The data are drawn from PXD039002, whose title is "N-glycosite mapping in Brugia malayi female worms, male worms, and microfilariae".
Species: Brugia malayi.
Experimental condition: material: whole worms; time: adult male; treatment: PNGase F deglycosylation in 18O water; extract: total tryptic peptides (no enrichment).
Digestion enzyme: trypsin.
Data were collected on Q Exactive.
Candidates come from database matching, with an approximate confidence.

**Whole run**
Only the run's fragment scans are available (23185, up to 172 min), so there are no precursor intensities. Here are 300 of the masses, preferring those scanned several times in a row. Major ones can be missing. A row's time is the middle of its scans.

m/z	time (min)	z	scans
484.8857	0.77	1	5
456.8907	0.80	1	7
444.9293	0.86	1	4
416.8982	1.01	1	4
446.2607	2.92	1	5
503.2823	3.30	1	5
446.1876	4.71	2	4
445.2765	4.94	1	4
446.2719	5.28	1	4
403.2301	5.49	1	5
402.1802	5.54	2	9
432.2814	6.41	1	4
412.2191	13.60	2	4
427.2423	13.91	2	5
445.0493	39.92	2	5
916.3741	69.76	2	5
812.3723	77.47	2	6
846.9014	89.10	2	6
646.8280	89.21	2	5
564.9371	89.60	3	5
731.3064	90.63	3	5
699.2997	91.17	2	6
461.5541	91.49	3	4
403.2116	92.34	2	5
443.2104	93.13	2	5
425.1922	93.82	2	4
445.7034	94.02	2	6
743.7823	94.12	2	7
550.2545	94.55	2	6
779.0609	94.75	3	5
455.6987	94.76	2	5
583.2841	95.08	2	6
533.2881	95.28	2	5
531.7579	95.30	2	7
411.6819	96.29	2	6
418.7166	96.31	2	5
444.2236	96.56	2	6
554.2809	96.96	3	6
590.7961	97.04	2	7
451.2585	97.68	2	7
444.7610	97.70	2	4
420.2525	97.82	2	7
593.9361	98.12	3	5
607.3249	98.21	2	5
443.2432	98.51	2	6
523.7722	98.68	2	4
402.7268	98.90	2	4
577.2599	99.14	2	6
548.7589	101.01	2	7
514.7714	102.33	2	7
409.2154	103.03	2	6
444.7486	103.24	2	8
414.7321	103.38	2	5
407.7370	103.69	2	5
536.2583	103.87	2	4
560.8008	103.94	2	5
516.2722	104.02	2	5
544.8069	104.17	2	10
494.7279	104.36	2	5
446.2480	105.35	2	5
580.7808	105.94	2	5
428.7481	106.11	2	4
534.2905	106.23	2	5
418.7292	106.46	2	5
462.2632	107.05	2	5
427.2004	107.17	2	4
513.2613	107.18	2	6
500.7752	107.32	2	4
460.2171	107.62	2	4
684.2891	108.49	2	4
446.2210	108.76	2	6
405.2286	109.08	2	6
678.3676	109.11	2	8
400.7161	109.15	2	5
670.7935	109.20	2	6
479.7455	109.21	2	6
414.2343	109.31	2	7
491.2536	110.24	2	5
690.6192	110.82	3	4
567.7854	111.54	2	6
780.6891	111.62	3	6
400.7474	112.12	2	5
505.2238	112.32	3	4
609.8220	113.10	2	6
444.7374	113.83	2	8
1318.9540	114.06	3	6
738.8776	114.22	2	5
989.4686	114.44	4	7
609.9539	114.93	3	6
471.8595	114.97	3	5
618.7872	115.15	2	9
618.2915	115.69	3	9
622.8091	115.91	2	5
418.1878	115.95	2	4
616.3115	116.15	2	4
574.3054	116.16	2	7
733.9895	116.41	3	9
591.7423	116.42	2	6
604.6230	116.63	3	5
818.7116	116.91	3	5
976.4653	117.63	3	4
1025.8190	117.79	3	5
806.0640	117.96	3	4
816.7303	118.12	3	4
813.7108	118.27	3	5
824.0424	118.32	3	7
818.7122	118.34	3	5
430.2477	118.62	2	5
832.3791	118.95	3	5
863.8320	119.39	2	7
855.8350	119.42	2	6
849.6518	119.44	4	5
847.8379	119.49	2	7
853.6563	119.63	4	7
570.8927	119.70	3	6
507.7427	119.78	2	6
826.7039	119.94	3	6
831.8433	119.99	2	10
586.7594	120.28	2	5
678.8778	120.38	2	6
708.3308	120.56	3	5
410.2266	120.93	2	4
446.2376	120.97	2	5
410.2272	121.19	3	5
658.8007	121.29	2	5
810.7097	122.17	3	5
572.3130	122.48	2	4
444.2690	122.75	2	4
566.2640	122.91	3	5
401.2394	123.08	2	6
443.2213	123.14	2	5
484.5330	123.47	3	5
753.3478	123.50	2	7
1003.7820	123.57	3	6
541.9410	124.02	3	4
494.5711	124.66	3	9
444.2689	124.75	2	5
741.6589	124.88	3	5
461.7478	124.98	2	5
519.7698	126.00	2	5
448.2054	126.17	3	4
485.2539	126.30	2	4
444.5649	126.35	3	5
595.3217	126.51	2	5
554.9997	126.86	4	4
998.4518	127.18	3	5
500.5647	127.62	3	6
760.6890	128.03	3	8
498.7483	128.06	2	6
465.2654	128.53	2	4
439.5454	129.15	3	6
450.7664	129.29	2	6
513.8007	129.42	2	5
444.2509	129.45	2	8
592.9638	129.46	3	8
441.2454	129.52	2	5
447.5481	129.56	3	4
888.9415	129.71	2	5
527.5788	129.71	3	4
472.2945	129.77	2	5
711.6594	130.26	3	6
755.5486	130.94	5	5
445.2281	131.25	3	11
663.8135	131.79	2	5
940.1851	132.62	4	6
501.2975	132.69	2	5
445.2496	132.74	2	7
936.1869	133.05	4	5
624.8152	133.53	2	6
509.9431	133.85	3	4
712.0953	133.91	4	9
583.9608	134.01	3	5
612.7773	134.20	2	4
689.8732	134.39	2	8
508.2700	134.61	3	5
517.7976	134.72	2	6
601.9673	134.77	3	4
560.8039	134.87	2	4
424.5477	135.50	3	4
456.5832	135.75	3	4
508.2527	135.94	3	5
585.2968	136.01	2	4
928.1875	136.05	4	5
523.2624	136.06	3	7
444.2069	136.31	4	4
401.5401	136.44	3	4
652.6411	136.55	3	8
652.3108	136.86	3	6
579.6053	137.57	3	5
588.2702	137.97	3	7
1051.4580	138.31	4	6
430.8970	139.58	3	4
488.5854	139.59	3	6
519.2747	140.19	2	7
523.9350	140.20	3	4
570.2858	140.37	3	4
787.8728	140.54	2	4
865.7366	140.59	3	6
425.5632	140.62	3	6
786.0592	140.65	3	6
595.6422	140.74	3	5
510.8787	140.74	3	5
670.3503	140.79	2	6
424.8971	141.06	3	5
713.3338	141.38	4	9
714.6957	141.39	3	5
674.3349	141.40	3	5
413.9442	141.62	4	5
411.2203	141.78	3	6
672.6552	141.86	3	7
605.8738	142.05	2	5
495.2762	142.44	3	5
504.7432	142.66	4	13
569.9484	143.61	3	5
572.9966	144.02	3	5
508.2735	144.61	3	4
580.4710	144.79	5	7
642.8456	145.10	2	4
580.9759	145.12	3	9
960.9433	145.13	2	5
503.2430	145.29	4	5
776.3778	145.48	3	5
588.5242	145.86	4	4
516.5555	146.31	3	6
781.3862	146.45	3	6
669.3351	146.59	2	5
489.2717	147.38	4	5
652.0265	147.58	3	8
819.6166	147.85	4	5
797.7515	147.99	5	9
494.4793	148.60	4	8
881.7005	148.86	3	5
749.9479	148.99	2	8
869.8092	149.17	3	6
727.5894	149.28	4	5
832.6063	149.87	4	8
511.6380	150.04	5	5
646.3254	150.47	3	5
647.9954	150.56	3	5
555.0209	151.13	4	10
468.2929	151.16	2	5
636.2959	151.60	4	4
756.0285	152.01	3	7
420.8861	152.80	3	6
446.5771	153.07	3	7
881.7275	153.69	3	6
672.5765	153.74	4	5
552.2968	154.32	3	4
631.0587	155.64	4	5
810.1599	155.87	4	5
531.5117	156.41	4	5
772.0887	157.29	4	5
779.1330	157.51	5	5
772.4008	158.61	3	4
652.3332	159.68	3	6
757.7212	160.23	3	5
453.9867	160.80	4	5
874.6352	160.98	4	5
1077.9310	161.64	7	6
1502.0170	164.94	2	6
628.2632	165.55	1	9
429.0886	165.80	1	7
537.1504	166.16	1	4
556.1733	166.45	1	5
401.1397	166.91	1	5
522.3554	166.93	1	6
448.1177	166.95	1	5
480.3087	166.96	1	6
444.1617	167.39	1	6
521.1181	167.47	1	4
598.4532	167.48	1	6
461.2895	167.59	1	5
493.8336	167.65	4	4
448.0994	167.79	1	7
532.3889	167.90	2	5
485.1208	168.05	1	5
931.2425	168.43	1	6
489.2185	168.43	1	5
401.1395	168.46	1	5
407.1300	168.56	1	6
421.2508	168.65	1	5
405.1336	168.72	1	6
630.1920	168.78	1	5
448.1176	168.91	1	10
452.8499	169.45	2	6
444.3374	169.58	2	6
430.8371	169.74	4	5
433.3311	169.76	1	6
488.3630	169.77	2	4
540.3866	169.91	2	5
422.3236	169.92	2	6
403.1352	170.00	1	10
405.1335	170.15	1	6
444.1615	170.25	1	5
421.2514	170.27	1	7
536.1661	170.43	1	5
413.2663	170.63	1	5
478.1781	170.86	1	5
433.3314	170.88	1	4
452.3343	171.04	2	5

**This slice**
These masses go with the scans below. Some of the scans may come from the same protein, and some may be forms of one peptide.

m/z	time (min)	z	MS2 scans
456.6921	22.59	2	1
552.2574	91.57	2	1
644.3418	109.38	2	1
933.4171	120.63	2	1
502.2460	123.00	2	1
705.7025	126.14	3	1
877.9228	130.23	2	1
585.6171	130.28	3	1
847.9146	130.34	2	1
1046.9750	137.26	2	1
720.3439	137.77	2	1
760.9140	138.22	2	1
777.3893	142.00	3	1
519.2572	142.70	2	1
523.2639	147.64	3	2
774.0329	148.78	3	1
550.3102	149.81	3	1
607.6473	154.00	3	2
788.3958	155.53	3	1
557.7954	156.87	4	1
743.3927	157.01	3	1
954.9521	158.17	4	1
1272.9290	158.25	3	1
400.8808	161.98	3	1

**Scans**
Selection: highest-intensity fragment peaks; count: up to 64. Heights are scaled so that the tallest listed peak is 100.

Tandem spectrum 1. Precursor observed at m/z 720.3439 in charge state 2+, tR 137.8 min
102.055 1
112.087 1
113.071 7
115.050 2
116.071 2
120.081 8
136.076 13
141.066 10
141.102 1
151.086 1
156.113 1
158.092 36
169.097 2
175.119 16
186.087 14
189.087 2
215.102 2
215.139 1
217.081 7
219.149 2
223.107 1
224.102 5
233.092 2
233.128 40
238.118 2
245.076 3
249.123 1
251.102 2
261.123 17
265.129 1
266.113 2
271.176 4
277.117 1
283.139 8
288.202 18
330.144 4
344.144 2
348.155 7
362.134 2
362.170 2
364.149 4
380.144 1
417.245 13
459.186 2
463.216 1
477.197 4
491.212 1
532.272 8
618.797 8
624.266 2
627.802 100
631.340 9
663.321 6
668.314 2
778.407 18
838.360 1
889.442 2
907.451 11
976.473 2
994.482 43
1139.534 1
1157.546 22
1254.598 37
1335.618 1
ID: NAPYSEFVDEIR
Reliability: confident
Source protein: Bm14711 (bma-unc-60, A0A0J9XNC8)
What each peak is: {"imm E": 102.055, "imm R-NH3": 112.087, "imm F": 120.081, "imm Y": 136.076, "int(AP-CO)": 141.102, "a2": 158.092, "int(AP)": 169.097, "y1": 175.119, "b2": 186.087, "int(SE-CO)": 189.087, "int(VD)": 215.102, "int(SE)": 217.081, "int(YS-CO)": 223.107, "int(YS-H2O)": 233.092, "int(PY-CO)": 233.128, "int(DE)": 245.076, "int(EF-CO)": 249.123, "int(YS)": 251.102, "int(PY)": 261.123, "b3-H2O": 265.129, "b3-NH3": 266.113, "y2-NH3": 271.176, "int(EF)": 277.117, "b3": 283.139, "y2": 288.202, "int(PYS-H2O)": 330.144, "int(VDE)": 344.144, "int(PYS)": 348.155, "int(YSE-H2O)": 362.134, "int(FVD)": 362.170, "int(SEF)": 364.149, "int(YSE)": 380.144, "y3": 417.245, "int(SEFV)": 463.216, "int(PYSE)": 477.197, "int(EFVD)": 491.212, "y4": 532.272, "y10-H2O²⁺": 618.797, "int(PYSEF)": 624.266, "y10²⁺": 627.802, "y5": 631.340, "y11²⁺": 663.321, "y6": 778.407, "y7-H2O": 889.442, "y7": 907.451, "y8-H2O": 976.473, "y8": 994.482, "y9-H2O": 1139.534, "y9": 1157.546, "y10": 1254.598}

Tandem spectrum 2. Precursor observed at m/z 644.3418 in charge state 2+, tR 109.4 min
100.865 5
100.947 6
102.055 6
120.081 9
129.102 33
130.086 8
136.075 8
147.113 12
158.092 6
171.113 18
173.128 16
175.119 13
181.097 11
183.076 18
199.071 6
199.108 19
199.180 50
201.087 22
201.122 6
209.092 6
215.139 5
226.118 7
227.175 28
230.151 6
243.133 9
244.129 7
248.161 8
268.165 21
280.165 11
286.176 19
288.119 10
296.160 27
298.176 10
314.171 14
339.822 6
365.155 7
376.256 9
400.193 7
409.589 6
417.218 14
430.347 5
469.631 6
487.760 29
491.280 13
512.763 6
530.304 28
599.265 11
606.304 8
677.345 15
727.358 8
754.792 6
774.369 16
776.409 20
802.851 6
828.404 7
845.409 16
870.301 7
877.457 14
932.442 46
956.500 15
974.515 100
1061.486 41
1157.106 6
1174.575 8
ID: [Acetyl]-ASIPTVADDKTK
Reliability: confident
Source protein: vesicle-fusing ATPase (Bm1994, A0A0J9XXY9)
What each peak is: {"y1-H2O": 129.102, "y1-NH3": 130.086, "y1": 147.113, "b2-H2O": 183.076, "b2": 201.087, "y2-H2O": 230.151, "y2": 248.161, "int(SIP-H2O)": 280.165, "a3": 286.176, "b3-H2O": 296.160, "int(SIP)": 298.176, "b3": 314.171, "y3": 376.256, "y9²⁺": 487.760, "y4": 491.280, "int(PTVADD)": 599.265, "y5": 606.304, "y6": 677.345, "y7": 776.409, "y8": 877.457, "y9-H2O": 956.500, "y9": 974.515}

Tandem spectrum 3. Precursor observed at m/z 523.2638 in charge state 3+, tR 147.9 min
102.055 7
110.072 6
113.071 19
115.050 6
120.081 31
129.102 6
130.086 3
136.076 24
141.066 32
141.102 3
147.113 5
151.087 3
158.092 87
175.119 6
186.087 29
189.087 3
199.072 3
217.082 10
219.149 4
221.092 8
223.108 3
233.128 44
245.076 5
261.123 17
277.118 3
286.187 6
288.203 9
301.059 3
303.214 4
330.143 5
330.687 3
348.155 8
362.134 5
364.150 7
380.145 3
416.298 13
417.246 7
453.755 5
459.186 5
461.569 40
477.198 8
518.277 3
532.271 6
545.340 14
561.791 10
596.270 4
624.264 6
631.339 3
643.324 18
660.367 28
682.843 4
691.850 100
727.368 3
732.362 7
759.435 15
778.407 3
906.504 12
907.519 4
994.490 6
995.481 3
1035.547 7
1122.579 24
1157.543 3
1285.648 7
Against scan 1, this peptide measures about 128.10 Da heavier. Shared peaks include that scan's b2. Moved by the same mass: scan 1's y1 to 303.214 (y2 here), y2 to 416.298 (y3 here), y3 to 545.340 (y4 here), y4 to 660.367 (y5 here), y5 to 759.435 (y6 here).
ID: NAPYSEFVDEIRK
Reliability: confident
Source protein: Bm14711 (bma-unc-60, A0A0J9XNC8)
What each peak is: {"imm E": 102.055, "imm F": 120.081, "y1-H2O": 129.102, "y1-NH3": 130.086, "imm Y": 136.076, "y1": 147.113, "a2": 158.092, "b2": 186.087, "int(SE-CO)": 189.087, "int(SE-H2O)": 199.072, "int(SE)": 217.082, "int(PY-CO)": 233.128, "int(DE)": 245.076, "int(PY)": 261.123, "int(EF)": 277.118, "y2-NH3": 286.187, "y2": 303.214, "int(PYS-H2O)": 330.143, "y5²⁺": 330.687, "int(PYS)": 348.155, "int(YSE-H2O)": 362.134, "int(SEF)": 364.150, "int(YSE)": 380.145, "y3": 416.298, "y7²⁺": 453.755, "y11³⁺": 461.569, "int(PYSE)": 477.198, "y8²⁺": 518.277, "y4": 545.340, "y9²⁺": 561.791, "int(PYSEF)": 624.264, "y10²⁺": 643.324, "y5": 660.367, "y11-H2O²⁺": 682.843, "y11²⁺": 691.850, "y12²⁺": 727.368, "y6": 759.435, "y7": 906.504, "y8": 1035.547, "y9": 1122.579, "y10": 1285.648}

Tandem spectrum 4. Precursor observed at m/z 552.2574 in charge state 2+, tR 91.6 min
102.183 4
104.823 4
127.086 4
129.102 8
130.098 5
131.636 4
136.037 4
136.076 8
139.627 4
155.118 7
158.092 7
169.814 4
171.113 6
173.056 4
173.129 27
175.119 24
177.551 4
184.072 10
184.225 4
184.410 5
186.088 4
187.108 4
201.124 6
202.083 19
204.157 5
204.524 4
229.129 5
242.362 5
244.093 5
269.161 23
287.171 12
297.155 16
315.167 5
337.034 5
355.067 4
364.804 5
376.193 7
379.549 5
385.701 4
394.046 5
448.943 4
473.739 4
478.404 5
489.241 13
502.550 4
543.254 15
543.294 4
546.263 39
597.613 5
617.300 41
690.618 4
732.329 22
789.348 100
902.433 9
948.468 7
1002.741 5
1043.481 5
ID: GGSIGDAGGAADR
Reliability: confident
Source protein: vesicle-fusing ATPase (Bm1994, A0A0J9XXY9)
What each peak is: {"y1-NH3": 158.092, "int(IG)": 171.113, "int(GD)": 173.056, "int(SI-CO)": 173.129, "y1": 175.119, "b3-H2O": 184.072, "int(AGG)": 186.088, "int(SI)": 201.124, "b3": 202.083, "int(GDA)": 244.093, "a4": 287.171, "b4-H2O": 297.155, "b4": 315.167, "y5": 489.241, "precursor-H2O²⁺": 543.254, "y6": 546.263, "y7": 617.300, "y8": 732.329, "y9": 789.348, "y10": 902.433}

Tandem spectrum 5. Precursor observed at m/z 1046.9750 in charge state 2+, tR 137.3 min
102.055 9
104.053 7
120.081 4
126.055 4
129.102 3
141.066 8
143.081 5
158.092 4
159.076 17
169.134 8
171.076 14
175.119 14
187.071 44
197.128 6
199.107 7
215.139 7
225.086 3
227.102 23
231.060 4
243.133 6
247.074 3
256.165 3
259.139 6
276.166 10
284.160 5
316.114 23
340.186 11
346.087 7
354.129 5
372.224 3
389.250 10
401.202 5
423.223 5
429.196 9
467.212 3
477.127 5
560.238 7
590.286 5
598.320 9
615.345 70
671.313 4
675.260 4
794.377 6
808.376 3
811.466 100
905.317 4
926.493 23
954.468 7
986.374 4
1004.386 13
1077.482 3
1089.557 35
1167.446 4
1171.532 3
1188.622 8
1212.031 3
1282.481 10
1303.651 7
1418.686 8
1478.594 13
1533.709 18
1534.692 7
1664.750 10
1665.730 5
ID: GEELMDDDVYDPVPEITR
Reliability: confident
Source protein: vesicle-fusing ATPase (Bm1994, A0A0J9XXY9)
What each peak is: {"imm E": 102.055, "imm M": 104.053, "y1-NH3": 158.092, "a2": 159.076, "int(PV-CO)": 169.134, "y1": 175.119, "b2": 187.071, "int(PV)": 197.128, "int(PE-CO)": 199.107, "int(IT)": 215.139, "int(PE)": 227.102, "int(DD)": 231.060, "int(EL)": 243.133, "int(MD)": 247.074, "y2-NH3": 259.139, "y2": 276.166, "b3": 316.114, "int(PEI)": 340.186, "int(DDD)": 346.087, "y3-NH3": 372.224, "y3": 389.250, "a4": 401.202, "int(PVPE)": 423.223, "b4": 429.196, "int(MDDD)": 477.127, "b5": 560.238, "y5-NH3": 598.320, "y5": 615.345, "b6": 675.260, "y7": 811.466, "b8": 905.317, "y8": 926.493, "b9-H2O": 986.374, "b9": 1004.386, "y9": 1089.557, "b10": 1167.446, "y10": 1188.622, "b11": 1282.481, "y11": 1303.651, "y12": 1418.686, "b13": 1478.594, "y13": 1533.709, "y14": 1664.750}

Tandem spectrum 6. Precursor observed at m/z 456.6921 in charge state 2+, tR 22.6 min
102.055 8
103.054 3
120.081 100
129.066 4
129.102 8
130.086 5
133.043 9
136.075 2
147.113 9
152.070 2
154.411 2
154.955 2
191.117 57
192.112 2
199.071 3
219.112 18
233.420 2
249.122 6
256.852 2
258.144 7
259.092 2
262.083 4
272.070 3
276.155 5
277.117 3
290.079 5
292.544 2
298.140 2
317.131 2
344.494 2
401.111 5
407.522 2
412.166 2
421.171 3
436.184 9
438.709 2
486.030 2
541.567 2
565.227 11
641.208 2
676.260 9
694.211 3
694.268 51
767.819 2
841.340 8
ID: AFEEC[Carbamidomethyl]EK
Reliability: confident
Source protein: vesicle-fusing ATPase (Bm1994, A0A0J9XXY9)
What each peak is: {"imm E": 102.055, "imm F": 120.081, "y1-H2O": 129.102, "y1-NH3": 130.086, "imm C(cam)": 133.043, "y1": 147.113, "a2": 191.117, "b2": 219.112, "int(FE-CO)": 249.122, "y2-H2O": 258.144, "int(EE)": 259.092, "int(EC[Carbamidomethyl]-CO)": 262.083, "int(EC[Carbamidomethyl]-H2O)": 272.070, "y2": 276.155, "int(FE)": 277.117, "int(EC[Carbamidomethyl])": 290.079, "y6-H2O²⁺": 412.166, "y6²⁺": 421.171, "y3": 436.184, "y4": 565.227, "y5-H2O": 676.260, "y5": 694.268, "y6": 841.340}

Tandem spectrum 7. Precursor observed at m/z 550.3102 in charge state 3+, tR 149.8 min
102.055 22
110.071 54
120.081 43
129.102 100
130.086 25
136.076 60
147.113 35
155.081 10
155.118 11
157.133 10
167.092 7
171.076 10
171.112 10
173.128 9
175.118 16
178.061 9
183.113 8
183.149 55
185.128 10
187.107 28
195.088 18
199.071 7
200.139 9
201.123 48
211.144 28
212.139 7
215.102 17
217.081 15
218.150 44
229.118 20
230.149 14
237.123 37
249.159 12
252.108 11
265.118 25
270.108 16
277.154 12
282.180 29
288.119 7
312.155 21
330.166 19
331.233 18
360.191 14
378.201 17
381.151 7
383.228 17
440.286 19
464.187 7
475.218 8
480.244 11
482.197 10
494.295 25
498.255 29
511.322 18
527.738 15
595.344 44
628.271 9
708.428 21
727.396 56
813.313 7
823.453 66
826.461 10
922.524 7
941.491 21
ID: KTPIATDVDLTYLAK
Reliability: confident
Source protein: vesicle-fusing ATPase (Bm1994, A0A0J9XXY9)
What each peak is: {"y1-H2O": 129.102, "y1-NH3": 130.086, "imm Y": 136.076, "y1": 147.113, "y2-H2O": 200.139, "y2-NH3": 201.123, "b2-H2O": 212.139, "y2": 218.150, "b2": 230.149, "int(ATD-H2O)": 270.108, "int(PIA)": 282.180, "int(ATD)": 288.119, "int(DLT-H2O)": 312.155, "int(DLT)": 330.166, "y3": 331.233, "int(LTY-H2O)": 360.191, "int(LTY)": 378.201, "int(TPIA)": 383.228, "b4": 440.286, "y4": 494.295, "int(PIATD)": 498.255, "b5": 511.322, "y5": 595.344, "y6": 708.428, "b7": 727.396, "y7": 823.453, "b8": 826.461, "y8": 922.524, "b9": 941.491}

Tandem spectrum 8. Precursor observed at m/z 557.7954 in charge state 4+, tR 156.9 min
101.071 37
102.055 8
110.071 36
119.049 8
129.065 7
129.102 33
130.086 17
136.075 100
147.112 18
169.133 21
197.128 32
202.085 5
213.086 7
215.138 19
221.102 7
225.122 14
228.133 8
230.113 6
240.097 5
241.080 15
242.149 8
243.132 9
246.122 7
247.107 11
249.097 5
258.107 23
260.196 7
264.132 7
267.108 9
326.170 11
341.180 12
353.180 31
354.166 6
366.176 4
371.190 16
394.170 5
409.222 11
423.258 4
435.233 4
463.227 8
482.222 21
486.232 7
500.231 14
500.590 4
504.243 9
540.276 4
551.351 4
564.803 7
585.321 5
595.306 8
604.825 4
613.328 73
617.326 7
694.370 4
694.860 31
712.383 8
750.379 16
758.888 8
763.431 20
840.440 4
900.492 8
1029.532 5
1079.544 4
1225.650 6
ID: ELQELVQYPVEHPDKYLK
Reliability: confident
Source protein: vesicle-fusing ATPase (Bm1994, A0A0J9XXY9)
What each peak is: {"imm Q": 101.071, "a1": 102.055, "imm H": 110.071, "y1-H2O": 129.102, "y1-NH3": 130.086, "imm Y": 136.075, "y1": 147.112, "int(PV-CO)": 169.133, "int(PV)": 197.128, "int(PD)": 213.086, "a2": 215.138, "b2-H2O": 225.122, "int(VQ)": 228.133, "int(QE-CO)": 230.113, "int(QE-H2O)": 240.097, "int(LQ)": 242.149, "b2": 243.132, "int(EH-H2O)": 249.097, "int(QE)": 258.107, "y2": 260.196, "int(EH)": 267.108, "int(PVE)": 326.170, "int(PDK)": 341.180, "b3-H2O": 353.180, "b3-NH3": 354.166, "int(VEH)": 366.176, "b3": 371.190, "y10³⁺": 409.222, "y3": 423.258, "int(PVEH)": 463.227, "b4-H2O": 482.222, "b4": 500.231, "int(PDKY)": 504.243, "y4": 551.351, "y9²⁺": 564.803, "b5-H2O": 595.306, "y10²⁺": 613.328, "int(PDKYL)": 617.326, "b6-H2O": 694.370, "y11²⁺": 694.860, "b6": 712.383, "y12-NH3²⁺": 750.379, "y12²⁺": 758.888, "y6": 763.431, "b7": 840.440, "y7": 900.492, "y8": 1029.532, "y10": 1225.650}

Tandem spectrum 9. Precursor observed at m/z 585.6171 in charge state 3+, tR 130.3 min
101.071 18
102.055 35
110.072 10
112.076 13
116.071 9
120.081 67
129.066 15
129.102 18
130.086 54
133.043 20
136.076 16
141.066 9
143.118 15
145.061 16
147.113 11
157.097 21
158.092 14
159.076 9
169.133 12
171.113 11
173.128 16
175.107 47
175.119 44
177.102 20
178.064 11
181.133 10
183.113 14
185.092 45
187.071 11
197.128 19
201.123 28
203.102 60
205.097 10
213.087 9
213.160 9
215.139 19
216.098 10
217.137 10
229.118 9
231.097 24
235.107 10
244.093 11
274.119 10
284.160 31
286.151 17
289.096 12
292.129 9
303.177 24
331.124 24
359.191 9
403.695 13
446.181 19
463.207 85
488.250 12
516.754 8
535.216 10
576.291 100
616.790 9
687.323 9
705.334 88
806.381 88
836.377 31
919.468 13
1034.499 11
ID: TTVGFSGADLTEIC[Carbamidomethyl]QR
Reliability: confident
Source protein: vesicle-fusing ATPase (Bm1994, A0A0J9XXY9)
What each peak is: {"imm Q": 101.071, "imm E": 102.055, "imm F": 120.081, "int(GA)": 129.066, "int(VG-CO)": 129.102, "imm C(cam)": 133.043, "int(SG)": 145.061, "int(VG)": 157.097, "y1-NH3": 158.092, "int(AD-CO)": 159.076, "int(TV-CO)": 173.128, "a2": 175.107, "y1": 175.119, "int(GF-CO)": 177.102, "int(TV-H2O)": 183.113, "b2-H2O": 185.092, "int(AD)": 187.071, "int(LT-H2O)": 197.128, "int(TV)": 201.123, "b2": 203.102, "int(GF)": 205.097, "int(TE-H2O)": 213.087, "int(LT)": 215.139, "int(SGA)": 216.098, "int(DL)": 229.118, "int(TE)": 231.097, "int(FS)": 235.107, "int(GAD)": 244.093, "int(IC[Carbamidomethyl])": 274.119, "b3-H2O": 284.160, "y2-NH3": 286.151, "int(C[Carbamidomethyl]Q)": 289.096, "int(GFS)": 292.129, "y2": 303.177, "int(SGAD)": 331.124, "b4": 359.191, "y6²⁺": 403.695, "y3-NH3": 446.181, "y3": 463.207, "b5-H2O": 488.250, "y4": 576.291, "y5-H2O": 687.323, "y5": 705.334, "y6": 806.381, "b9": 836.377, "y7": 919.468, "y8": 1034.499}

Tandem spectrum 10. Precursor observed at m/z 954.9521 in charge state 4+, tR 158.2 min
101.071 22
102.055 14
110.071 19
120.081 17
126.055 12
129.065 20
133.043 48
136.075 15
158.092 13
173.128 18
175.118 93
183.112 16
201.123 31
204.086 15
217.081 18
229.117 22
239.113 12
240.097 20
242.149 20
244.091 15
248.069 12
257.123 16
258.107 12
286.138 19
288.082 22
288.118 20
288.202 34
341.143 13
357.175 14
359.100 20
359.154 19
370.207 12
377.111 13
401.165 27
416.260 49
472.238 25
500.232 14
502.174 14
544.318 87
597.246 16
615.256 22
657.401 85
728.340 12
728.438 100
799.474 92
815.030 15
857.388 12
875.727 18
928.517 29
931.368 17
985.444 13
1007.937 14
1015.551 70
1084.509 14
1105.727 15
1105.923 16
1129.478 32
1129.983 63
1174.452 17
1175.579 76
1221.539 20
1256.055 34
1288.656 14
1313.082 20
ID: LGDDVDLEQVANEC[Carbamidomethyl]HGYVGADLASLC[Carbamidomethyl]SEAALQQIR
Reliability: confident
Source protein: vesicle-fusing ATPase (Bm1994, A0A0J9XXY9)
What each peak is: {"imm Q": 101.071, "imm E": 102.055, "imm H": 110.071, "int(GA)": 129.065, "imm C(cam)": 133.043, "imm Y": 136.075, "y1-NH3": 158.092, "int(SL-CO)": 173.128, "y1": 175.118, "int(SL-H2O)": 183.112, "int(SL)": 201.123, "int(SE)": 217.081, "int(DL)": 229.117, "int(EQ-H2O)": 240.097, "int(LQ)": 242.149, "int(NE)": 244.091, "int(C[Carbamidomethyl]S)": 248.069, "int(QQ)": 257.123, "int(EQ)": 258.107, "b3": 286.138, "int(GDD)": 288.082, "int(SEA)": 288.118, "y2": 288.202, "int(EQV)": 357.175, "int(C[Carbamidomethyl]SE-H2O)": 359.100, "int(SEAA)": 359.154, "int(LQQ)": 370.207, "int(C[Carbamidomethyl]SE)": 377.111, "b4": 401.165, "y3": 416.260, "a5": 472.238, "b5": 500.232, "y4": 544.318, "b6-H2O": 597.246, "b6": 615.256, "y5": 657.401, "b7": 728.340, "y6": 728.438, "y7": 799.474, "b8": 857.388, "y8": 928.517, "b9": 985.444, "b18²⁺": 1007.937, "y9": 1015.551, "b10": 1084.509, "b21²⁺": 1129.478, "b21²⁺ M+1": 1129.983, "y10": 1175.579, "b23²⁺": 1221.539, "b24-H2O²⁺": 1256.055, "y11": 1288.656, "b25-NH3²⁺": 1313.082}

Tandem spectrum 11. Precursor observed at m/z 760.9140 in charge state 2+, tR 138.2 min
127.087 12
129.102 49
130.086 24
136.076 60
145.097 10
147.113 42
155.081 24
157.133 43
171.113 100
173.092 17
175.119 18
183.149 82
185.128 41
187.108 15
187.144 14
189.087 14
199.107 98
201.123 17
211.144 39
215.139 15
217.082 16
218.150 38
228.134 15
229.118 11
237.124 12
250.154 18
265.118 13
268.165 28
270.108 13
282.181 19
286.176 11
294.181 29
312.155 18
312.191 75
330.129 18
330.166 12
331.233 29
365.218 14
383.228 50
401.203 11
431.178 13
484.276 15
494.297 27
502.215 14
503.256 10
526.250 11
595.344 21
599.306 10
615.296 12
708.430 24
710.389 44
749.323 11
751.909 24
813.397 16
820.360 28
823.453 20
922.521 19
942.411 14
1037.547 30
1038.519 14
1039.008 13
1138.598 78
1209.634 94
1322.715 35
Compared with scan 7, this peptide measures about 128.10 Da lighter. Recurring here: that scan's y1, y2, y3, y4, y5, y6, y7 and y8. Shifted by that mass: that scan's b4 to 312.191 (b3 here), b5 to 383.228 (b4 here), b7 to 599.306 (b6 here), b9 to 813.397 (b8 here).
ID: TPIATDVDLTYLAK
Reliability: confident
Source protein: vesicle-fusing ATPase (Bm1994, A0A0J9XXY9)
What each peak is: {"y1-H2O": 129.102, "y1-NH3": 130.086, "imm Y": 136.076, "y1": 147.113, "int(IA-CO)": 157.133, "a2": 171.113, "int(PI-CO)": 183.149, "int(IA)": 185.128, "int(LT-CO)": 187.144, "int(TD-CO)": 189.087, "b2": 199.107, "y2-NH3": 201.123, "int(PI)": 211.144, "int(LT)": 215.139, "int(TD)": 217.082, "y2": 218.150, "int(DL)": 229.118, "int(TY-CO)": 237.124, "int(TY)": 265.118, "int(PIA)": 282.181, "b3-H2O": 294.181, "int(DLT-H2O)": 312.155, "b3": 312.191, "int(DVD)": 330.129, "int(DLT)": 330.166, "y3": 331.233, "b4-H2O": 365.218, "b4": 383.228, "int(IATD)": 401.203, "int(TDVD)": 431.178, "b5": 484.276, "y4": 494.297, "y5": 595.344, "b6": 599.306, "y6": 708.430, "y13²⁺": 710.389, "precursor-H2O²⁺": 751.909, "b8": 813.397, "y7": 823.453, "y8": 922.521, "y9": 1037.547, "y10": 1138.598, "y11": 1209.634, "y12": 1322.715}
Likely interfering peptide: ATLLQSEKEEM[Oxidation]SVAMDQAER, charge 3, m/z 761.36; its peaks: b2 173.092, y1 175.119, b3 286.176, y4 503.256, y6 749.323, y7 820.360

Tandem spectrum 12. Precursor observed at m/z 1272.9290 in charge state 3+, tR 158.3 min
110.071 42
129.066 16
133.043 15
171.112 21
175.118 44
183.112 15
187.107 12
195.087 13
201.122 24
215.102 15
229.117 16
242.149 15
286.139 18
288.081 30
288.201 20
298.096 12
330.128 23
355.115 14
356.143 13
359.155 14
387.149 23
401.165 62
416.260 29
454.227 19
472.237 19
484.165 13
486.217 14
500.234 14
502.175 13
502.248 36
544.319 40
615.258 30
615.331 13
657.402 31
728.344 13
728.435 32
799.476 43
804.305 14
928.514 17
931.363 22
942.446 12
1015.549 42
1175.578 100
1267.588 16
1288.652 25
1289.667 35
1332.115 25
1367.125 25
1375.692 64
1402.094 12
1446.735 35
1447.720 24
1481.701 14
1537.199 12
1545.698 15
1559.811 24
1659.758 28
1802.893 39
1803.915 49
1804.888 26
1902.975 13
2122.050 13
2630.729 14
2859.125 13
The same neutral mass as scan 10, in a different charge state and at about the same time. The peaks in common include that scan's y4, y5, y6, y7, y8, y9, y10 and y11.
ID: LGDDVDLEQVANEC[Carbamidomethyl]HGYVGADLASLC[Carbamidomethyl]SEAALQQIR
Reliability: confident
Source protein: vesicle-fusing ATPase (Bm1994, A0A0J9XXY9)
What each peak is: {"imm H": 110.071, "int(GA)": 129.066, "imm C(cam)": 133.043, "b2": 171.112, "y1": 175.118, "int(SL-H2O)": 183.112, "int(DV-CO)": 187.107, "int(HG)": 195.087, "int(SL)": 201.122, "int(DV)": 215.102, "int(DL)": 229.117, "int(LQ)": 242.149, "b3": 286.139, "int(GDD)": 288.081, "y2": 288.201, "int(C[Carbamidomethyl]H)": 298.096, "int(DDV)": 330.128, "int(C[Carbamidomethyl]HG)": 355.115, "int(SEAA)": 359.155, "int(GDDV)": 387.149, "b4": 401.165, "y3": 416.260, "a5": 472.237, "int(DLEQ)": 486.217, "b5": 500.234, "y4": 544.319, "b6": 615.258, "y5": 657.402, "b7": 728.344, "y6": 728.435, "y7": 799.476, "y8": 928.514, "y9": 1015.549, "y10": 1175.578, "y11": 1288.652, "y25²⁺": 1367.125, "y12": 1375.692, "y13": 1446.735, "y14": 1559.811, "y17": 1802.893, "y20": 2122.050}

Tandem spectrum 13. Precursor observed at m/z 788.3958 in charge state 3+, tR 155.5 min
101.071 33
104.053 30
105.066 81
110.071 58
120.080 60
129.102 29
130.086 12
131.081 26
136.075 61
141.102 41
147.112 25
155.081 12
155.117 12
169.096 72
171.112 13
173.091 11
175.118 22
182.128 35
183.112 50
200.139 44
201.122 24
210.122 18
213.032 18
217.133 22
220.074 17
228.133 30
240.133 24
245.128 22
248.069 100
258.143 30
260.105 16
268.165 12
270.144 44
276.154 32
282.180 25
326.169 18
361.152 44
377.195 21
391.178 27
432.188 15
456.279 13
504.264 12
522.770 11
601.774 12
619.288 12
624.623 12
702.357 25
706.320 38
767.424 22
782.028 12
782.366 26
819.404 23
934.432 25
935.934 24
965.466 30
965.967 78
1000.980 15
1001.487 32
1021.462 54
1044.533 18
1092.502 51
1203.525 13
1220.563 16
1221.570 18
ID: ATLGLESLMQVQASDISDIDEK
Reliability: confident
Source protein: Bm14711 (bma-unc-60, A0A0J9XNC8)
What each peak is: {"imm Q": 101.071, "imm M": 104.053, "y1-H2O": 129.102, "y1-NH3": 130.086, "y1": 147.112, "b2-H2O": 155.081, "b2": 173.091, "y2-H2O": 258.143, "b3-H2O": 268.165, "y2": 276.154, "y3": 391.178, "b5": 456.279, "y4": 504.264, "y11-H2O²⁺": 601.774, "y5": 619.288, "y6": 706.320, "b8-H2O": 767.424, "y7": 819.404, "y8": 934.432, "y9": 1021.462, "b10": 1044.533, "y10": 1092.502, "y11-NH3": 1203.525, "y11": 1220.563, "y11 M+1": 1221.570}

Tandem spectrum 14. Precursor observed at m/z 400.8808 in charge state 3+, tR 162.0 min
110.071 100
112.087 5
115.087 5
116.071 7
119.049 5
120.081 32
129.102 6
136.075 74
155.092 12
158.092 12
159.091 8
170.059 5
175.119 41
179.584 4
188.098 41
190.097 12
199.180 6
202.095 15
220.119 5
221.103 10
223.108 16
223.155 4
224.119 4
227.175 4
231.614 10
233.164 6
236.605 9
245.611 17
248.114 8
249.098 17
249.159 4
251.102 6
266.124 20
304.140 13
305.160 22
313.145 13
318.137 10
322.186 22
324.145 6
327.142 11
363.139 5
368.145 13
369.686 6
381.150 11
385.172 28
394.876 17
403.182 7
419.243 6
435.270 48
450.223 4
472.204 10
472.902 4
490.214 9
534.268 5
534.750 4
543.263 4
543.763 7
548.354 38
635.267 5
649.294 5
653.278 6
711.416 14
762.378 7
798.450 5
ID: HQHSYIIFR
Reliability: confident
Source protein: Bm14711 (bma-unc-60, A0A0J9XNC8)
What each peak is: {"imm H": 110.071, "imm R-NH3": 112.087, "imm F": 120.081, "imm Y": 136.075, "y1-NH3": 158.092, "y1": 175.119, "int(II-CO)": 199.180, "b3²⁺": 202.095, "int(SY-CO)": 223.108, "int(II)": 227.175, "b4-H2O²⁺": 236.605, "b4²⁺": 245.611, "b2-H2O": 248.114, "b2-NH3": 249.098, "int(SY)": 251.102, "b2": 266.124, "y2-NH3": 305.160, "b5-H2O²⁺": 318.137, "y2": 322.186, "b5²⁺": 327.142, "b3-H2O": 385.172, "precursor-H2O³⁺": 394.876, "b3": 403.182, "y3": 435.270, "b4-H2O": 472.204, "b4": 490.214, "y4": 548.354, "b5-H2O": 635.267, "b5": 653.278, "y5": 711.416, "y6": 798.450}

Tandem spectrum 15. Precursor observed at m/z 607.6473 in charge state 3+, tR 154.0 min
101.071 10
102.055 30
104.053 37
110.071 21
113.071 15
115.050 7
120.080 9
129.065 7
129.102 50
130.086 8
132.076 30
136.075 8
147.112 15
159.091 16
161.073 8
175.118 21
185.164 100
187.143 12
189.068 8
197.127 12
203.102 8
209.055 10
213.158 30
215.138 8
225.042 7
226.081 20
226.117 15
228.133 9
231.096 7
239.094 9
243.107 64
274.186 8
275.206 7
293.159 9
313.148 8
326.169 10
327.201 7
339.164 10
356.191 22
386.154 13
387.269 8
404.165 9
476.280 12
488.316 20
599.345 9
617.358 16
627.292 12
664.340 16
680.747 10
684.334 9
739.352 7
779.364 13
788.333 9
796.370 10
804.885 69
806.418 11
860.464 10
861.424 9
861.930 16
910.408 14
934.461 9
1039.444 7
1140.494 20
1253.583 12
ID: VINQILTEMDGMSNKK
Reliability: confident
Source protein: vesicle-fusing ATPase (Bm1994, A0A0J9XXY9)
What each peak is: {"imm Q": 101.071, "imm E": 102.055, "imm M": 104.053, "y1-H2O": 129.102, "y1-NH3": 130.086, "y1": 147.112, "a2": 185.164, "b2": 213.158, "y2": 275.206, "b3": 327.201, "int(INQ)": 356.191, "y4": 476.280, "y11²⁺": 627.292, "y6": 664.340, "y13-NH3²⁺": 739.352, "y7": 779.364, "y14-NH3²⁺": 796.370, "y14²⁺": 804.885, "y15²⁺": 861.424, "y15²⁺ M+1": 861.930, "y8": 910.408, "y9": 1039.444, "y10": 1140.494, "y11": 1253.583}

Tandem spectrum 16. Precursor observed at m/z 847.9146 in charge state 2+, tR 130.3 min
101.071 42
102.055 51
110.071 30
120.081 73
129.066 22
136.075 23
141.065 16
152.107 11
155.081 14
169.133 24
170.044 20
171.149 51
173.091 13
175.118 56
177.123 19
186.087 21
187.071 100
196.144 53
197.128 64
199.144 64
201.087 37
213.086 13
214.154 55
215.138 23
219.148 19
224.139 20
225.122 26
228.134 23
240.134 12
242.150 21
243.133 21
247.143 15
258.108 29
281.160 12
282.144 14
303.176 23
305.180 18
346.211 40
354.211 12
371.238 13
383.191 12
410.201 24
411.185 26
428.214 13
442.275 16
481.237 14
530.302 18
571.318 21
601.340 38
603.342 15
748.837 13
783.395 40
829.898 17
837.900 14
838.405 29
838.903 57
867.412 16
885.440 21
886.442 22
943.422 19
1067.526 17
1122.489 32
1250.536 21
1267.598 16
ID: no confident match

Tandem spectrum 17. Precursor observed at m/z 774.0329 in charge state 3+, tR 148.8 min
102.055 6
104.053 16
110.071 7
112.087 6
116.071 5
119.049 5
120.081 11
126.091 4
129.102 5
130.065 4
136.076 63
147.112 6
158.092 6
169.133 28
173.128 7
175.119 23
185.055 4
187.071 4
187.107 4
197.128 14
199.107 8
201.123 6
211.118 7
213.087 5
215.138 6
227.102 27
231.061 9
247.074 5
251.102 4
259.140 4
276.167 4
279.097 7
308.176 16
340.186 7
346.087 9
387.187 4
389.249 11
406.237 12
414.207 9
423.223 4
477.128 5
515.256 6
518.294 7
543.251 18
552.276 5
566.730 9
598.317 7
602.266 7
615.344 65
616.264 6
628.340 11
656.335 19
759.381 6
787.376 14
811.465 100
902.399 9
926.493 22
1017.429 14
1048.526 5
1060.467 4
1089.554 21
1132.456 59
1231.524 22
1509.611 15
Relative to scan 5, the neutral mass is about 227.14 Da heavier. The peaks in common include scan 5's y1, y2, y3, y5, y7, y8 and y9. Moved by the same mass: that scan's b2 to 414.207 (b4 here), b3 to 543.251 (b5 here), b4 to 656.335 (b6 here), b5 to 787.376 (b7 here), b6 to 902.399 (b8 here).
ID: ARGEELMDDDVYDPVPEITR
Reliability: confident
Source protein: vesicle-fusing ATPase (Bm1994, A0A0J9XXY9)
What each peak is: {"imm E": 102.055, "imm M": 104.053, "imm R-NH3": 112.087, "imm Y": 136.076, "y1-NH3": 158.092, "int(PV-CO)": 169.133, "y1": 175.119, "int(GE)": 187.071, "int(PV)": 197.128, "int(PE-CO)": 199.107, "b2-NH3": 211.118, "int(DP)": 213.087, "int(IT)": 215.138, "int(PE)": 227.102, "int(DD)": 231.061, "int(MD)": 247.074, "int(YD-CO)": 251.102, "y2-NH3": 259.140, "y2": 276.167, "int(YD)": 279.097, "y5²⁺": 308.176, "int(PEI)": 340.186, "int(DDD)": 346.087, "y3": 389.249, "y7²⁺": 406.237, "b4": 414.207, "int(PVPE)": 423.223, "int(MDDD)": 477.128, "a5": 515.256, "y4": 518.294, "b5": 543.251, "b10²⁺": 566.730, "y5-NH3": 598.317, "y5": 615.344, "b11²⁺": 616.264, "a6": 628.340, "b6": 656.335, "a7": 759.381, "b7": 787.376, "y7": 811.465, "b8": 902.399, "y8": 926.493, "b9": 1017.429, "y9": 1089.554, "b10": 1132.456, "b11": 1231.524, "b13": 1509.611}

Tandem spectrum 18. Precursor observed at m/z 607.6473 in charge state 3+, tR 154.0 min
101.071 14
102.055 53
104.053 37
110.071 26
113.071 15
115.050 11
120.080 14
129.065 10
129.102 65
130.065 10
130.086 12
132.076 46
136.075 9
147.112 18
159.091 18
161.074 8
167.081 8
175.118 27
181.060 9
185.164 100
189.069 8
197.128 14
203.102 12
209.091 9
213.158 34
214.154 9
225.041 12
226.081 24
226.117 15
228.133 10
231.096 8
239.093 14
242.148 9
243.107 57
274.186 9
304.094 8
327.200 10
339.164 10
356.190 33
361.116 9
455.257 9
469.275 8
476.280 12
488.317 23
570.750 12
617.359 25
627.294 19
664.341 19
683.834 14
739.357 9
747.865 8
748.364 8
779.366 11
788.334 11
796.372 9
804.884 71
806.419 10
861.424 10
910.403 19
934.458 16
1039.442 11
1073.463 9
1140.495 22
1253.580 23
The same precursor as scan 15 and at about the same time. Recurring here: scan 15's y7, y8, y9, y10, y11, y11²⁺, y14²⁺ and y15²⁺.
ID: VINQILTEMDGMSNKK
Reliability: confident
Source protein: vesicle-fusing ATPase (Bm1994, A0A0J9XXY9)
What each peak is: {"imm Q": 101.071, "imm E": 102.055, "imm M": 104.053, "y1-H2O": 129.102, "y1-NH3": 130.086, "y1": 147.112, "int(GM-CO)": 161.074, "a2": 185.164, "int(GM)": 189.069, "int(TE-CO)": 203.102, "b2": 213.158, "int(QI-CO)": 214.154, "int(IN)": 228.133, "int(TE)": 231.096, "int(QI)": 242.148, "int(NQ)": 243.107, "int(MDG)": 304.094, "b3": 327.200, "int(INQ)": 356.190, "b4": 455.257, "int(INQI)": 469.275, "y4": 476.280, "y10²⁺": 570.750, "y11²⁺": 627.294, "y6": 664.341, "y12²⁺": 683.834, "y13-NH3²⁺": 739.357, "y13²⁺": 747.865, "y13²⁺ M+1": 748.364, "y7": 779.366, "y14-NH3²⁺": 796.372, "y14²⁺": 804.884, "y15²⁺": 861.424, "y8": 910.403, "y9": 1039.442, "y10": 1140.495, "y11": 1253.580}

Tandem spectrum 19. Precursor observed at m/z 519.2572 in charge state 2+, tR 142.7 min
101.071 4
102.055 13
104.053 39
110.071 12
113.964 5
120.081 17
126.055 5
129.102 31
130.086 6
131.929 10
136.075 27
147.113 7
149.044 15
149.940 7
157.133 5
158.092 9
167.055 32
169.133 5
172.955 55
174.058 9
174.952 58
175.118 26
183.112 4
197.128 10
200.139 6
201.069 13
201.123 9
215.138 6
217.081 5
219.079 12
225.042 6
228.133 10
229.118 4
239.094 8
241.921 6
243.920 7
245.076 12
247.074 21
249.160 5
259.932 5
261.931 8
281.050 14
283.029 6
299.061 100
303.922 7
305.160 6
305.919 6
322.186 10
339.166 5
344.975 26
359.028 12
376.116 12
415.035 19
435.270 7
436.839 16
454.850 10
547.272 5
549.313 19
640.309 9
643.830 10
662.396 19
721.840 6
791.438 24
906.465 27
ID: MDELNLFR
Reliability: confident
Source protein: vesicle-fusing ATPase (Bm1994, A0A0J9XXY9)
What each peak is: {"imm E": 102.055, "imm M": 104.053, "imm F": 120.081, "y1-NH3": 158.092, "y1": 175.118, "a2": 219.079, "b2": 247.074, "y2-NH3": 305.160, "y2": 322.186, "b3": 376.116, "y3": 435.270, "y4": 549.313, "y5": 662.396, "y6": 791.438, "y7": 906.465}

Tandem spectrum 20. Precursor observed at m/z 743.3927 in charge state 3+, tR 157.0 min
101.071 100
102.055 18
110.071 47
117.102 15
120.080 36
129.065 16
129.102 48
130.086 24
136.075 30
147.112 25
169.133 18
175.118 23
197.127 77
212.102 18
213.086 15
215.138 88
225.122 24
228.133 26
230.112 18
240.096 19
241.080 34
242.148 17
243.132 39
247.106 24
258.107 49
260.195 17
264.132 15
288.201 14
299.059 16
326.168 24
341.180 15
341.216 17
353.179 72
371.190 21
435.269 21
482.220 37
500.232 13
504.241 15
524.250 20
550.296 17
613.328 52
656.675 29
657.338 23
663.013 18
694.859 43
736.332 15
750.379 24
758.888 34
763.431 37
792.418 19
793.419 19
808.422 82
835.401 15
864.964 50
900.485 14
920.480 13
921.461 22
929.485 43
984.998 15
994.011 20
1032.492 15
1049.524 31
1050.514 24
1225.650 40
Same neutral mass as scan 8, at another charge and at about the same time. Shared peaks include that scan's y1, y2, y6, y7, y10, y10²⁺, y11²⁺ and y12²⁺.
ID: ELQELVQYPVEHPDKYLK
Reliability: confident
Source protein: vesicle-fusing ATPase (Bm1994, A0A0J9XXY9)
What each peak is: {"imm Q": 101.071, "a1": 102.055, "imm H": 110.071, "y1-H2O": 129.102, "y1-NH3": 130.086, "imm Y": 136.075, "y1": 147.112, "int(PV-CO)": 169.133, "int(PV)": 197.127, "int(PD)": 213.086, "a2": 215.138, "b2-H2O": 225.122, "int(VQ)": 228.133, "int(QE-CO)": 230.112, "int(QE-H2O)": 240.096, "int(LQ)": 242.148, "b2": 243.132, "int(QE)": 258.107, "y2": 260.195, "int(PVE)": 326.168, "int(PDK)": 341.180, "int(LVQ)": 341.216, "b3-H2O": 353.179, "b3": 371.190, "b4-H2O": 482.220, "b4": 500.232, "int(PDKY)": 504.241, "y10²⁺": 613.328, "y11²⁺": 694.859, "y12-NH3²⁺": 750.379, "y12²⁺": 758.888, "y6": 763.431, "y13²⁺": 808.422, "y14²⁺": 864.964, "y7": 900.485, "y15-H2O²⁺": 920.480, "y15²⁺": 929.485, "y10": 1225.650}
Likely interfering peptide: IDHQNQVQTLQEEIDFIR, charge 3, m/z 742.71; its peaks: y1 175.118, y2 288.201, y3 435.269, y4 550.296, b6 736.332, y6 792.418, b7 835.401, y7 921.461, y8 1049.524

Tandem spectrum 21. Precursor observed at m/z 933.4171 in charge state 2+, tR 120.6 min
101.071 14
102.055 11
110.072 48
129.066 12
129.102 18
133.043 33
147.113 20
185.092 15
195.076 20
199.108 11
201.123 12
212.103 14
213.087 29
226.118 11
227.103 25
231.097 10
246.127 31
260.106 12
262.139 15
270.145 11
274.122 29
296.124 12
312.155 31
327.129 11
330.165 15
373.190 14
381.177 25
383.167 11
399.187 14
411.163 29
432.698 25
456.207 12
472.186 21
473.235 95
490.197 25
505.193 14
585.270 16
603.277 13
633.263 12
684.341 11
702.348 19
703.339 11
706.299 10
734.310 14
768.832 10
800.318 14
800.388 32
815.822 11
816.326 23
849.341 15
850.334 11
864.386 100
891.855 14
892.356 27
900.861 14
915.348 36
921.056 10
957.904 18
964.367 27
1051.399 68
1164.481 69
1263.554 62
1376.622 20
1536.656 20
ID: ETVC[Carbamidomethyl]IVLSDDTC[Carbamidomethyl]PNDK
Reliability: confident
Source protein: vesicle-fusing ATPase (Bm1994, A0A0J9XXY9)
What each peak is: {"a1": 102.055, "y1-H2O": 129.102, "imm C(cam)": 133.043, "y1": 147.113, "int(TV)": 201.123, "int(PN)": 212.103, "b2-H2O": 213.087, "b2": 231.097, "int(C[Carbamidomethyl]I-CO)": 246.127, "int(VC[Carbamidomethyl])": 260.106, "y2": 262.139, "int(C[Carbamidomethyl]I)": 274.122, "b3-H2O": 312.155, "int(PND)": 327.129, "b3": 330.165, "int(VC[Carbamidomethyl]I)": 373.190, "y4-NH3": 456.207, "b4-H2O": 472.186, "y4": 473.235, "b4": 490.197, "b5-H2O": 585.270, "b5": 603.277, "y5": 633.263, "b6-H2O": 684.341, "b6": 702.348, "y6": 734.310, "y13²⁺": 768.832, "y7": 849.341, "y8": 964.367, "y9": 1051.399, "y10": 1164.481, "y11": 1263.554, "y12": 1376.622, "y13": 1536.656}
Likely interfering peptide: DSAHPEYDPESSIDSSTIPSQM[Oxidation]GSNK, charge 3, m/z 932.40; its peaks: b4 411.163, b7 800.318, y8 864.386, b8 915.348

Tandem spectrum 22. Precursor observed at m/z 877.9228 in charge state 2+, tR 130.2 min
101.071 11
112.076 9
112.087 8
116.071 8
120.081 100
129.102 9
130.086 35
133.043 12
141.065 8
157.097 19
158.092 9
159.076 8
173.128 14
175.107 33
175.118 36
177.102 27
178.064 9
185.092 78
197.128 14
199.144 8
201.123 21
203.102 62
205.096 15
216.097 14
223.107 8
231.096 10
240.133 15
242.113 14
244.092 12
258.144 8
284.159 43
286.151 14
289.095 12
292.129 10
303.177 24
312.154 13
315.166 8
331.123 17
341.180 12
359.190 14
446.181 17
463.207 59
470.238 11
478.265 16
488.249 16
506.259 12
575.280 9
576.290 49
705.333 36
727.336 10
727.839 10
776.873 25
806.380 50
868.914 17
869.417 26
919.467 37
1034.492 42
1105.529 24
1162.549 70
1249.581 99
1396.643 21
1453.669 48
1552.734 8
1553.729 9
The same neutral mass as scan 9, at another charge and at about the same time. Recurring here: that scan's y1, y2, y3, y4, y5, y6, y7 and y8.
ID: TTVGFSGADLTEIC[Carbamidomethyl]QR
Reliability: confident
Source protein: vesicle-fusing ATPase (Bm1994, A0A0J9XXY9)
What each peak is: {"imm Q": 101.071, "imm R-NH3": 112.087, "imm F": 120.081, "int(VG-CO)": 129.102, "imm C(cam)": 133.043, "int(VG)": 157.097, "y1-NH3": 158.092, "int(TV-CO)": 173.128, "a2": 175.107, "y1": 175.118, "int(GF-CO)": 177.102, "b2-H2O": 185.092, "int(TV)": 201.123, "b2": 203.102, "int(GF)": 205.096, "int(SGA)": 216.097, "int(TE)": 231.096, "int(TVG-H2O)": 240.133, "int(GAD)": 244.092, "int(TVG)": 258.144, "b3-H2O": 284.159, "y2-NH3": 286.151, "int(C[Carbamidomethyl]Q)": 289.095, "int(GFS)": 292.129, "y2": 303.177, "int(SGAD)": 331.123, "b4-H2O": 341.180, "b4": 359.190, "y3-NH3": 446.181, "y3": 463.207, "a5": 478.265, "b5-H2O": 488.249, "b5": 506.259, "b6-H2O": 575.280, "y4": 576.290, "y5": 705.333, "y13²⁺": 727.336, "y13²⁺ M+1": 727.839, "y14²⁺": 776.873, "y6": 806.380, "precursor-H2O²⁺": 868.914, "precursor-H2O²⁺ M+1": 869.417, "y7": 919.467, "y8": 1034.492, "y9": 1105.529, "y10": 1162.549, "y11": 1249.581, "y12": 1396.643, "y13": 1453.669, "y14": 1552.734, "y14 M+1": 1553.729}

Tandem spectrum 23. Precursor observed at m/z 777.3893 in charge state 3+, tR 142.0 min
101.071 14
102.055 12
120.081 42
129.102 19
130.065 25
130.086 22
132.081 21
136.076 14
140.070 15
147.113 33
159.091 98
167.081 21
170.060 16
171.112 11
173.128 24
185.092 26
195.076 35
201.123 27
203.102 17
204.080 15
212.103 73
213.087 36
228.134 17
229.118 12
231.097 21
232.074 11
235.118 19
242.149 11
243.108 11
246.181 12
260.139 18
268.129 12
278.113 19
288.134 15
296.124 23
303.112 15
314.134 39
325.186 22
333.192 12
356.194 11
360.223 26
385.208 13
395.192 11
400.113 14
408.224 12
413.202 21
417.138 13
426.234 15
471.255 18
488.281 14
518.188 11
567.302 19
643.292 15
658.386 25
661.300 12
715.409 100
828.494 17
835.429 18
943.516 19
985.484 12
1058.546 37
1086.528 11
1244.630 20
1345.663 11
ID: ETTVETPNITWDDIGGLQNVK
Reliability: confident
Source protein: vesicle-fusing ATPase (Bm1994, A0A0J9XXY9)
What each peak is: {"imm Q": 101.071, "a1": 102.055, "y1-H2O": 129.102, "y1-NH3": 130.086, "y1": 147.113, "imm W": 159.091, "int(IG)": 171.112, "int(TV-CO)": 173.128, "int(TV)": 201.123, "a2": 203.102, "int(PN)": 212.103, "b2-H2O": 213.087, "int(NI)": 228.134, "int(VE)": 229.118, "b2": 231.097, "int(LQ)": 242.149, "int(QN)": 243.108, "y2": 246.181, "int(TW-CO)": 260.139, "int(TW)": 288.134, "b3-H2O": 314.134, "int(PNI)": 325.186, "int(LQN)": 356.194, "y3": 360.223, "b4-H2O": 413.202, "int(WDD)": 417.138, "int(TPNI)": 426.234, "y4-NH3": 471.255, "y4": 488.281, "int(TWDD)": 518.188, "b6-H2O": 643.292, "y6": 658.386, "b6": 661.300, "y7": 715.409, "y8": 828.494, "y15²⁺": 835.429, "y9": 943.516, "b9": 985.484, "y10": 1058.546, "b10": 1086.528, "y11": 1244.630, "y12": 1345.663}

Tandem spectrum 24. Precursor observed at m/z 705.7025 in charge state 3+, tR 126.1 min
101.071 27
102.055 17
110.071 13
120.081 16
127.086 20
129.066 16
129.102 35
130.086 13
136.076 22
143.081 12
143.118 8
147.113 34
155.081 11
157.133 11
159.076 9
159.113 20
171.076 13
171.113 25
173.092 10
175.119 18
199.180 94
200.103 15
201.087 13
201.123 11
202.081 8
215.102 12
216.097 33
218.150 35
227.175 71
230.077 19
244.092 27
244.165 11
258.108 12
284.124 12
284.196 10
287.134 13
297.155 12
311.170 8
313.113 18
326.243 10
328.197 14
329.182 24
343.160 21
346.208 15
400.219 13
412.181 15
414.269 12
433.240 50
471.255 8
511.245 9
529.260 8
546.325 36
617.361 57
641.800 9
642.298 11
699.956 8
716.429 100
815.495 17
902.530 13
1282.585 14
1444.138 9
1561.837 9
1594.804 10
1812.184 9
ID: LIVDQSVNDDNSVVALSQAK
Reliability: confident
Source protein: vesicle-fusing ATPase (Bm1994, A0A0J9XXY9)
What each peak is: {"imm Q": 101.071, "y1-H2O": 129.102, "y1-NH3": 130.086, "int(VA-CO)": 143.118, "y1": 147.113, "int(VA)": 171.113, "a2": 199.180, "int(QA)": 200.103, "y2-NH3": 201.123, "int(NS)": 202.081, "int(VD)": 215.102, "int(QS)": 216.097, "y2": 218.150, "b2": 227.175, "int(ND)": 230.077, "int(DQ)": 244.092, "int(VAL)": 284.196, "int(SQA)": 287.134, "b3": 326.243, "y3-H2O": 328.197, "y3-NH3": 329.182, "int(VDQ)": 343.160, "y3": 346.208, "int(NSVV)": 400.219, "y4": 433.240, "y5": 546.325, "y6": 617.361, "y7": 716.429, "y8": 815.495, "y9": 902.530, "b12-H2O": 1282.585}

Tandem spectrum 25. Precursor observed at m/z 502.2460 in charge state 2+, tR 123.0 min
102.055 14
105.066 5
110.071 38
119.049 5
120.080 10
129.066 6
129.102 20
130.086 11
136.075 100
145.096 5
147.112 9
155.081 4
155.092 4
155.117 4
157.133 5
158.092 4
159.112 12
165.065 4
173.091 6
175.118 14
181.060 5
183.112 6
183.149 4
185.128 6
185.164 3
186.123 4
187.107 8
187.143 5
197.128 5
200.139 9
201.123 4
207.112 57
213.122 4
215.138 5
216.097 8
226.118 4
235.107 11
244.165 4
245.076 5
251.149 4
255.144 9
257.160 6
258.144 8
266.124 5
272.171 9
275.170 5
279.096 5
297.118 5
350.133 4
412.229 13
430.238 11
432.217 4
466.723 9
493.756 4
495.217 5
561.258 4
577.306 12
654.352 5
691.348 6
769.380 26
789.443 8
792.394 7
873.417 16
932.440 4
ID: AYDELHQK
Reliability: confident
Source protein: Bm14711 (bma-unc-60, A0A0J9XNC8)
What each peak is: {"imm E": 102.055, "imm H": 110.071, "y1-H2O": 129.102, "y1-NH3": 130.086, "imm Y": 136.075, "y1": 147.112, "a2": 207.112, "b2": 235.107, "int(DE)": 245.076, "int(LH)": 251.149, "y2-H2O": 257.160, "y2-NH3": 258.144, "int(HQ)": 266.124, "y2": 275.170, "int(YD)": 279.096, "b3": 350.133, "y3": 412.229, "y7²⁺": 466.723, "int(DELH)": 495.217, "y5": 654.352, "y6": 769.380, "y7": 932.440}

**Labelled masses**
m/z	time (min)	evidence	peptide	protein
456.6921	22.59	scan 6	AFEEC[Carbamidomethyl]EK	vesicle-fusing ATPase (A0A0J9XXY9)
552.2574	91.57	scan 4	GGSIGDAGGAADR	vesicle-fusing ATPase (A0A0J9XXY9)
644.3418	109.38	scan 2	[Acetyl]-ASIPTVADDKTK	vesicle-fusing ATPase (A0A0J9XXY9)
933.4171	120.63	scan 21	ETVC[Carbamidomethyl]IVLSDDTC[Carbamidomethyl]PNDK	vesicle-fusing ATPase (A0A0J9XXY9)
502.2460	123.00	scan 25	AYDELHQK	bma-unc-60
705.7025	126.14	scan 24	LIVDQSVNDDNSVVALSQAK	vesicle-fusing ATPase (A0A0J9XXY9)
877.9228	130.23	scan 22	TTVGFSGADLTEIC[Carbamidomethyl]QR	vesicle-fusing ATPase (A0A0J9XXY9)
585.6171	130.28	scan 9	TTVGFSGADLTEIC[Carbamidomethyl]QR	vesicle-fusing ATPase (A0A0J9XXY9)
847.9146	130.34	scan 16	unknown	-
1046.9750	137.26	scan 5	GEELMDDDVYDPVPEITR	vesicle-fusing ATPase (A0A0J9XXY9)
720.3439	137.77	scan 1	NAPYSEFVDEIR	bma-unc-60
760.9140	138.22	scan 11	TPIATDVDLTYLAK	vesicle-fusing ATPase (A0A0J9XXY9)
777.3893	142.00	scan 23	ETTVETPNITWDDIGGLQNVK	vesicle-fusing ATPase (A0A0J9XXY9)
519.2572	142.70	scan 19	MDELNLFR	vesicle-fusing ATPase (A0A0J9XXY9)
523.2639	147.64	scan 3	NAPYSEFVDEIRK	bma-unc-60
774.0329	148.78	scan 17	ARGEELMDDDVYDPVPEITR	vesicle-fusing ATPase (A0A0J9XXY9)
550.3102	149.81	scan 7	KTPIATDVDLTYLAK	vesicle-fusing ATPase (A0A0J9XXY9)
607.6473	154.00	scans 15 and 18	VINQILTEMDGMSNKK	vesicle-fusing ATPase (A0A0J9XXY9)
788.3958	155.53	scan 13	ATLGLESLMQVQASDISDIDEK	bma-unc-60
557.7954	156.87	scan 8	ELQELVQYPVEHPDKYLK	vesicle-fusing ATPase (A0A0J9XXY9)
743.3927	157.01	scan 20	ELQELVQYPVEHPDKYLK	vesicle-fusing ATPase (A0A0J9XXY9)
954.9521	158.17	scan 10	LGDDVDLEQVANEC[Carbamidomethyl]HGYVGADLASLC[Carbamidomethyl]SEAALQQIR	vesicle-fusing ATPase (A0A0J9XXY9)
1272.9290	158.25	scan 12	LGDDVDLEQVANEC[Carbamidomethyl]HGYVGADLASLC[Carbamidomethyl]SEAALQQIR	vesicle-fusing ATPase (A0A0J9XXY9)
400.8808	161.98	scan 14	HQHSYIIFR	bma-unc-60

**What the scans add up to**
- Scans 1, 3, 13, 14 and 25: 5 peptides of Bm14711 (bma-unc-60, A0A0J9XNC8). These scans cover residues 25-41, 58-70 and 130-151 of its 163 residues.
- Scans 2, 4, 5, 6, 7, 8, 9, 10, 11, 12, 15, 17, 18, 19, 20, 21, 22, 23 and 24: 15 peptides of vesicle-fusing ATPase (Bm1994, A0A0J9XXY9). These scans cover residues 2-13, 32-59, 72-87, 295-301, 396-430, 472-492, 494-511, 593-621, 669-699 and 724-743 of its 812 residues.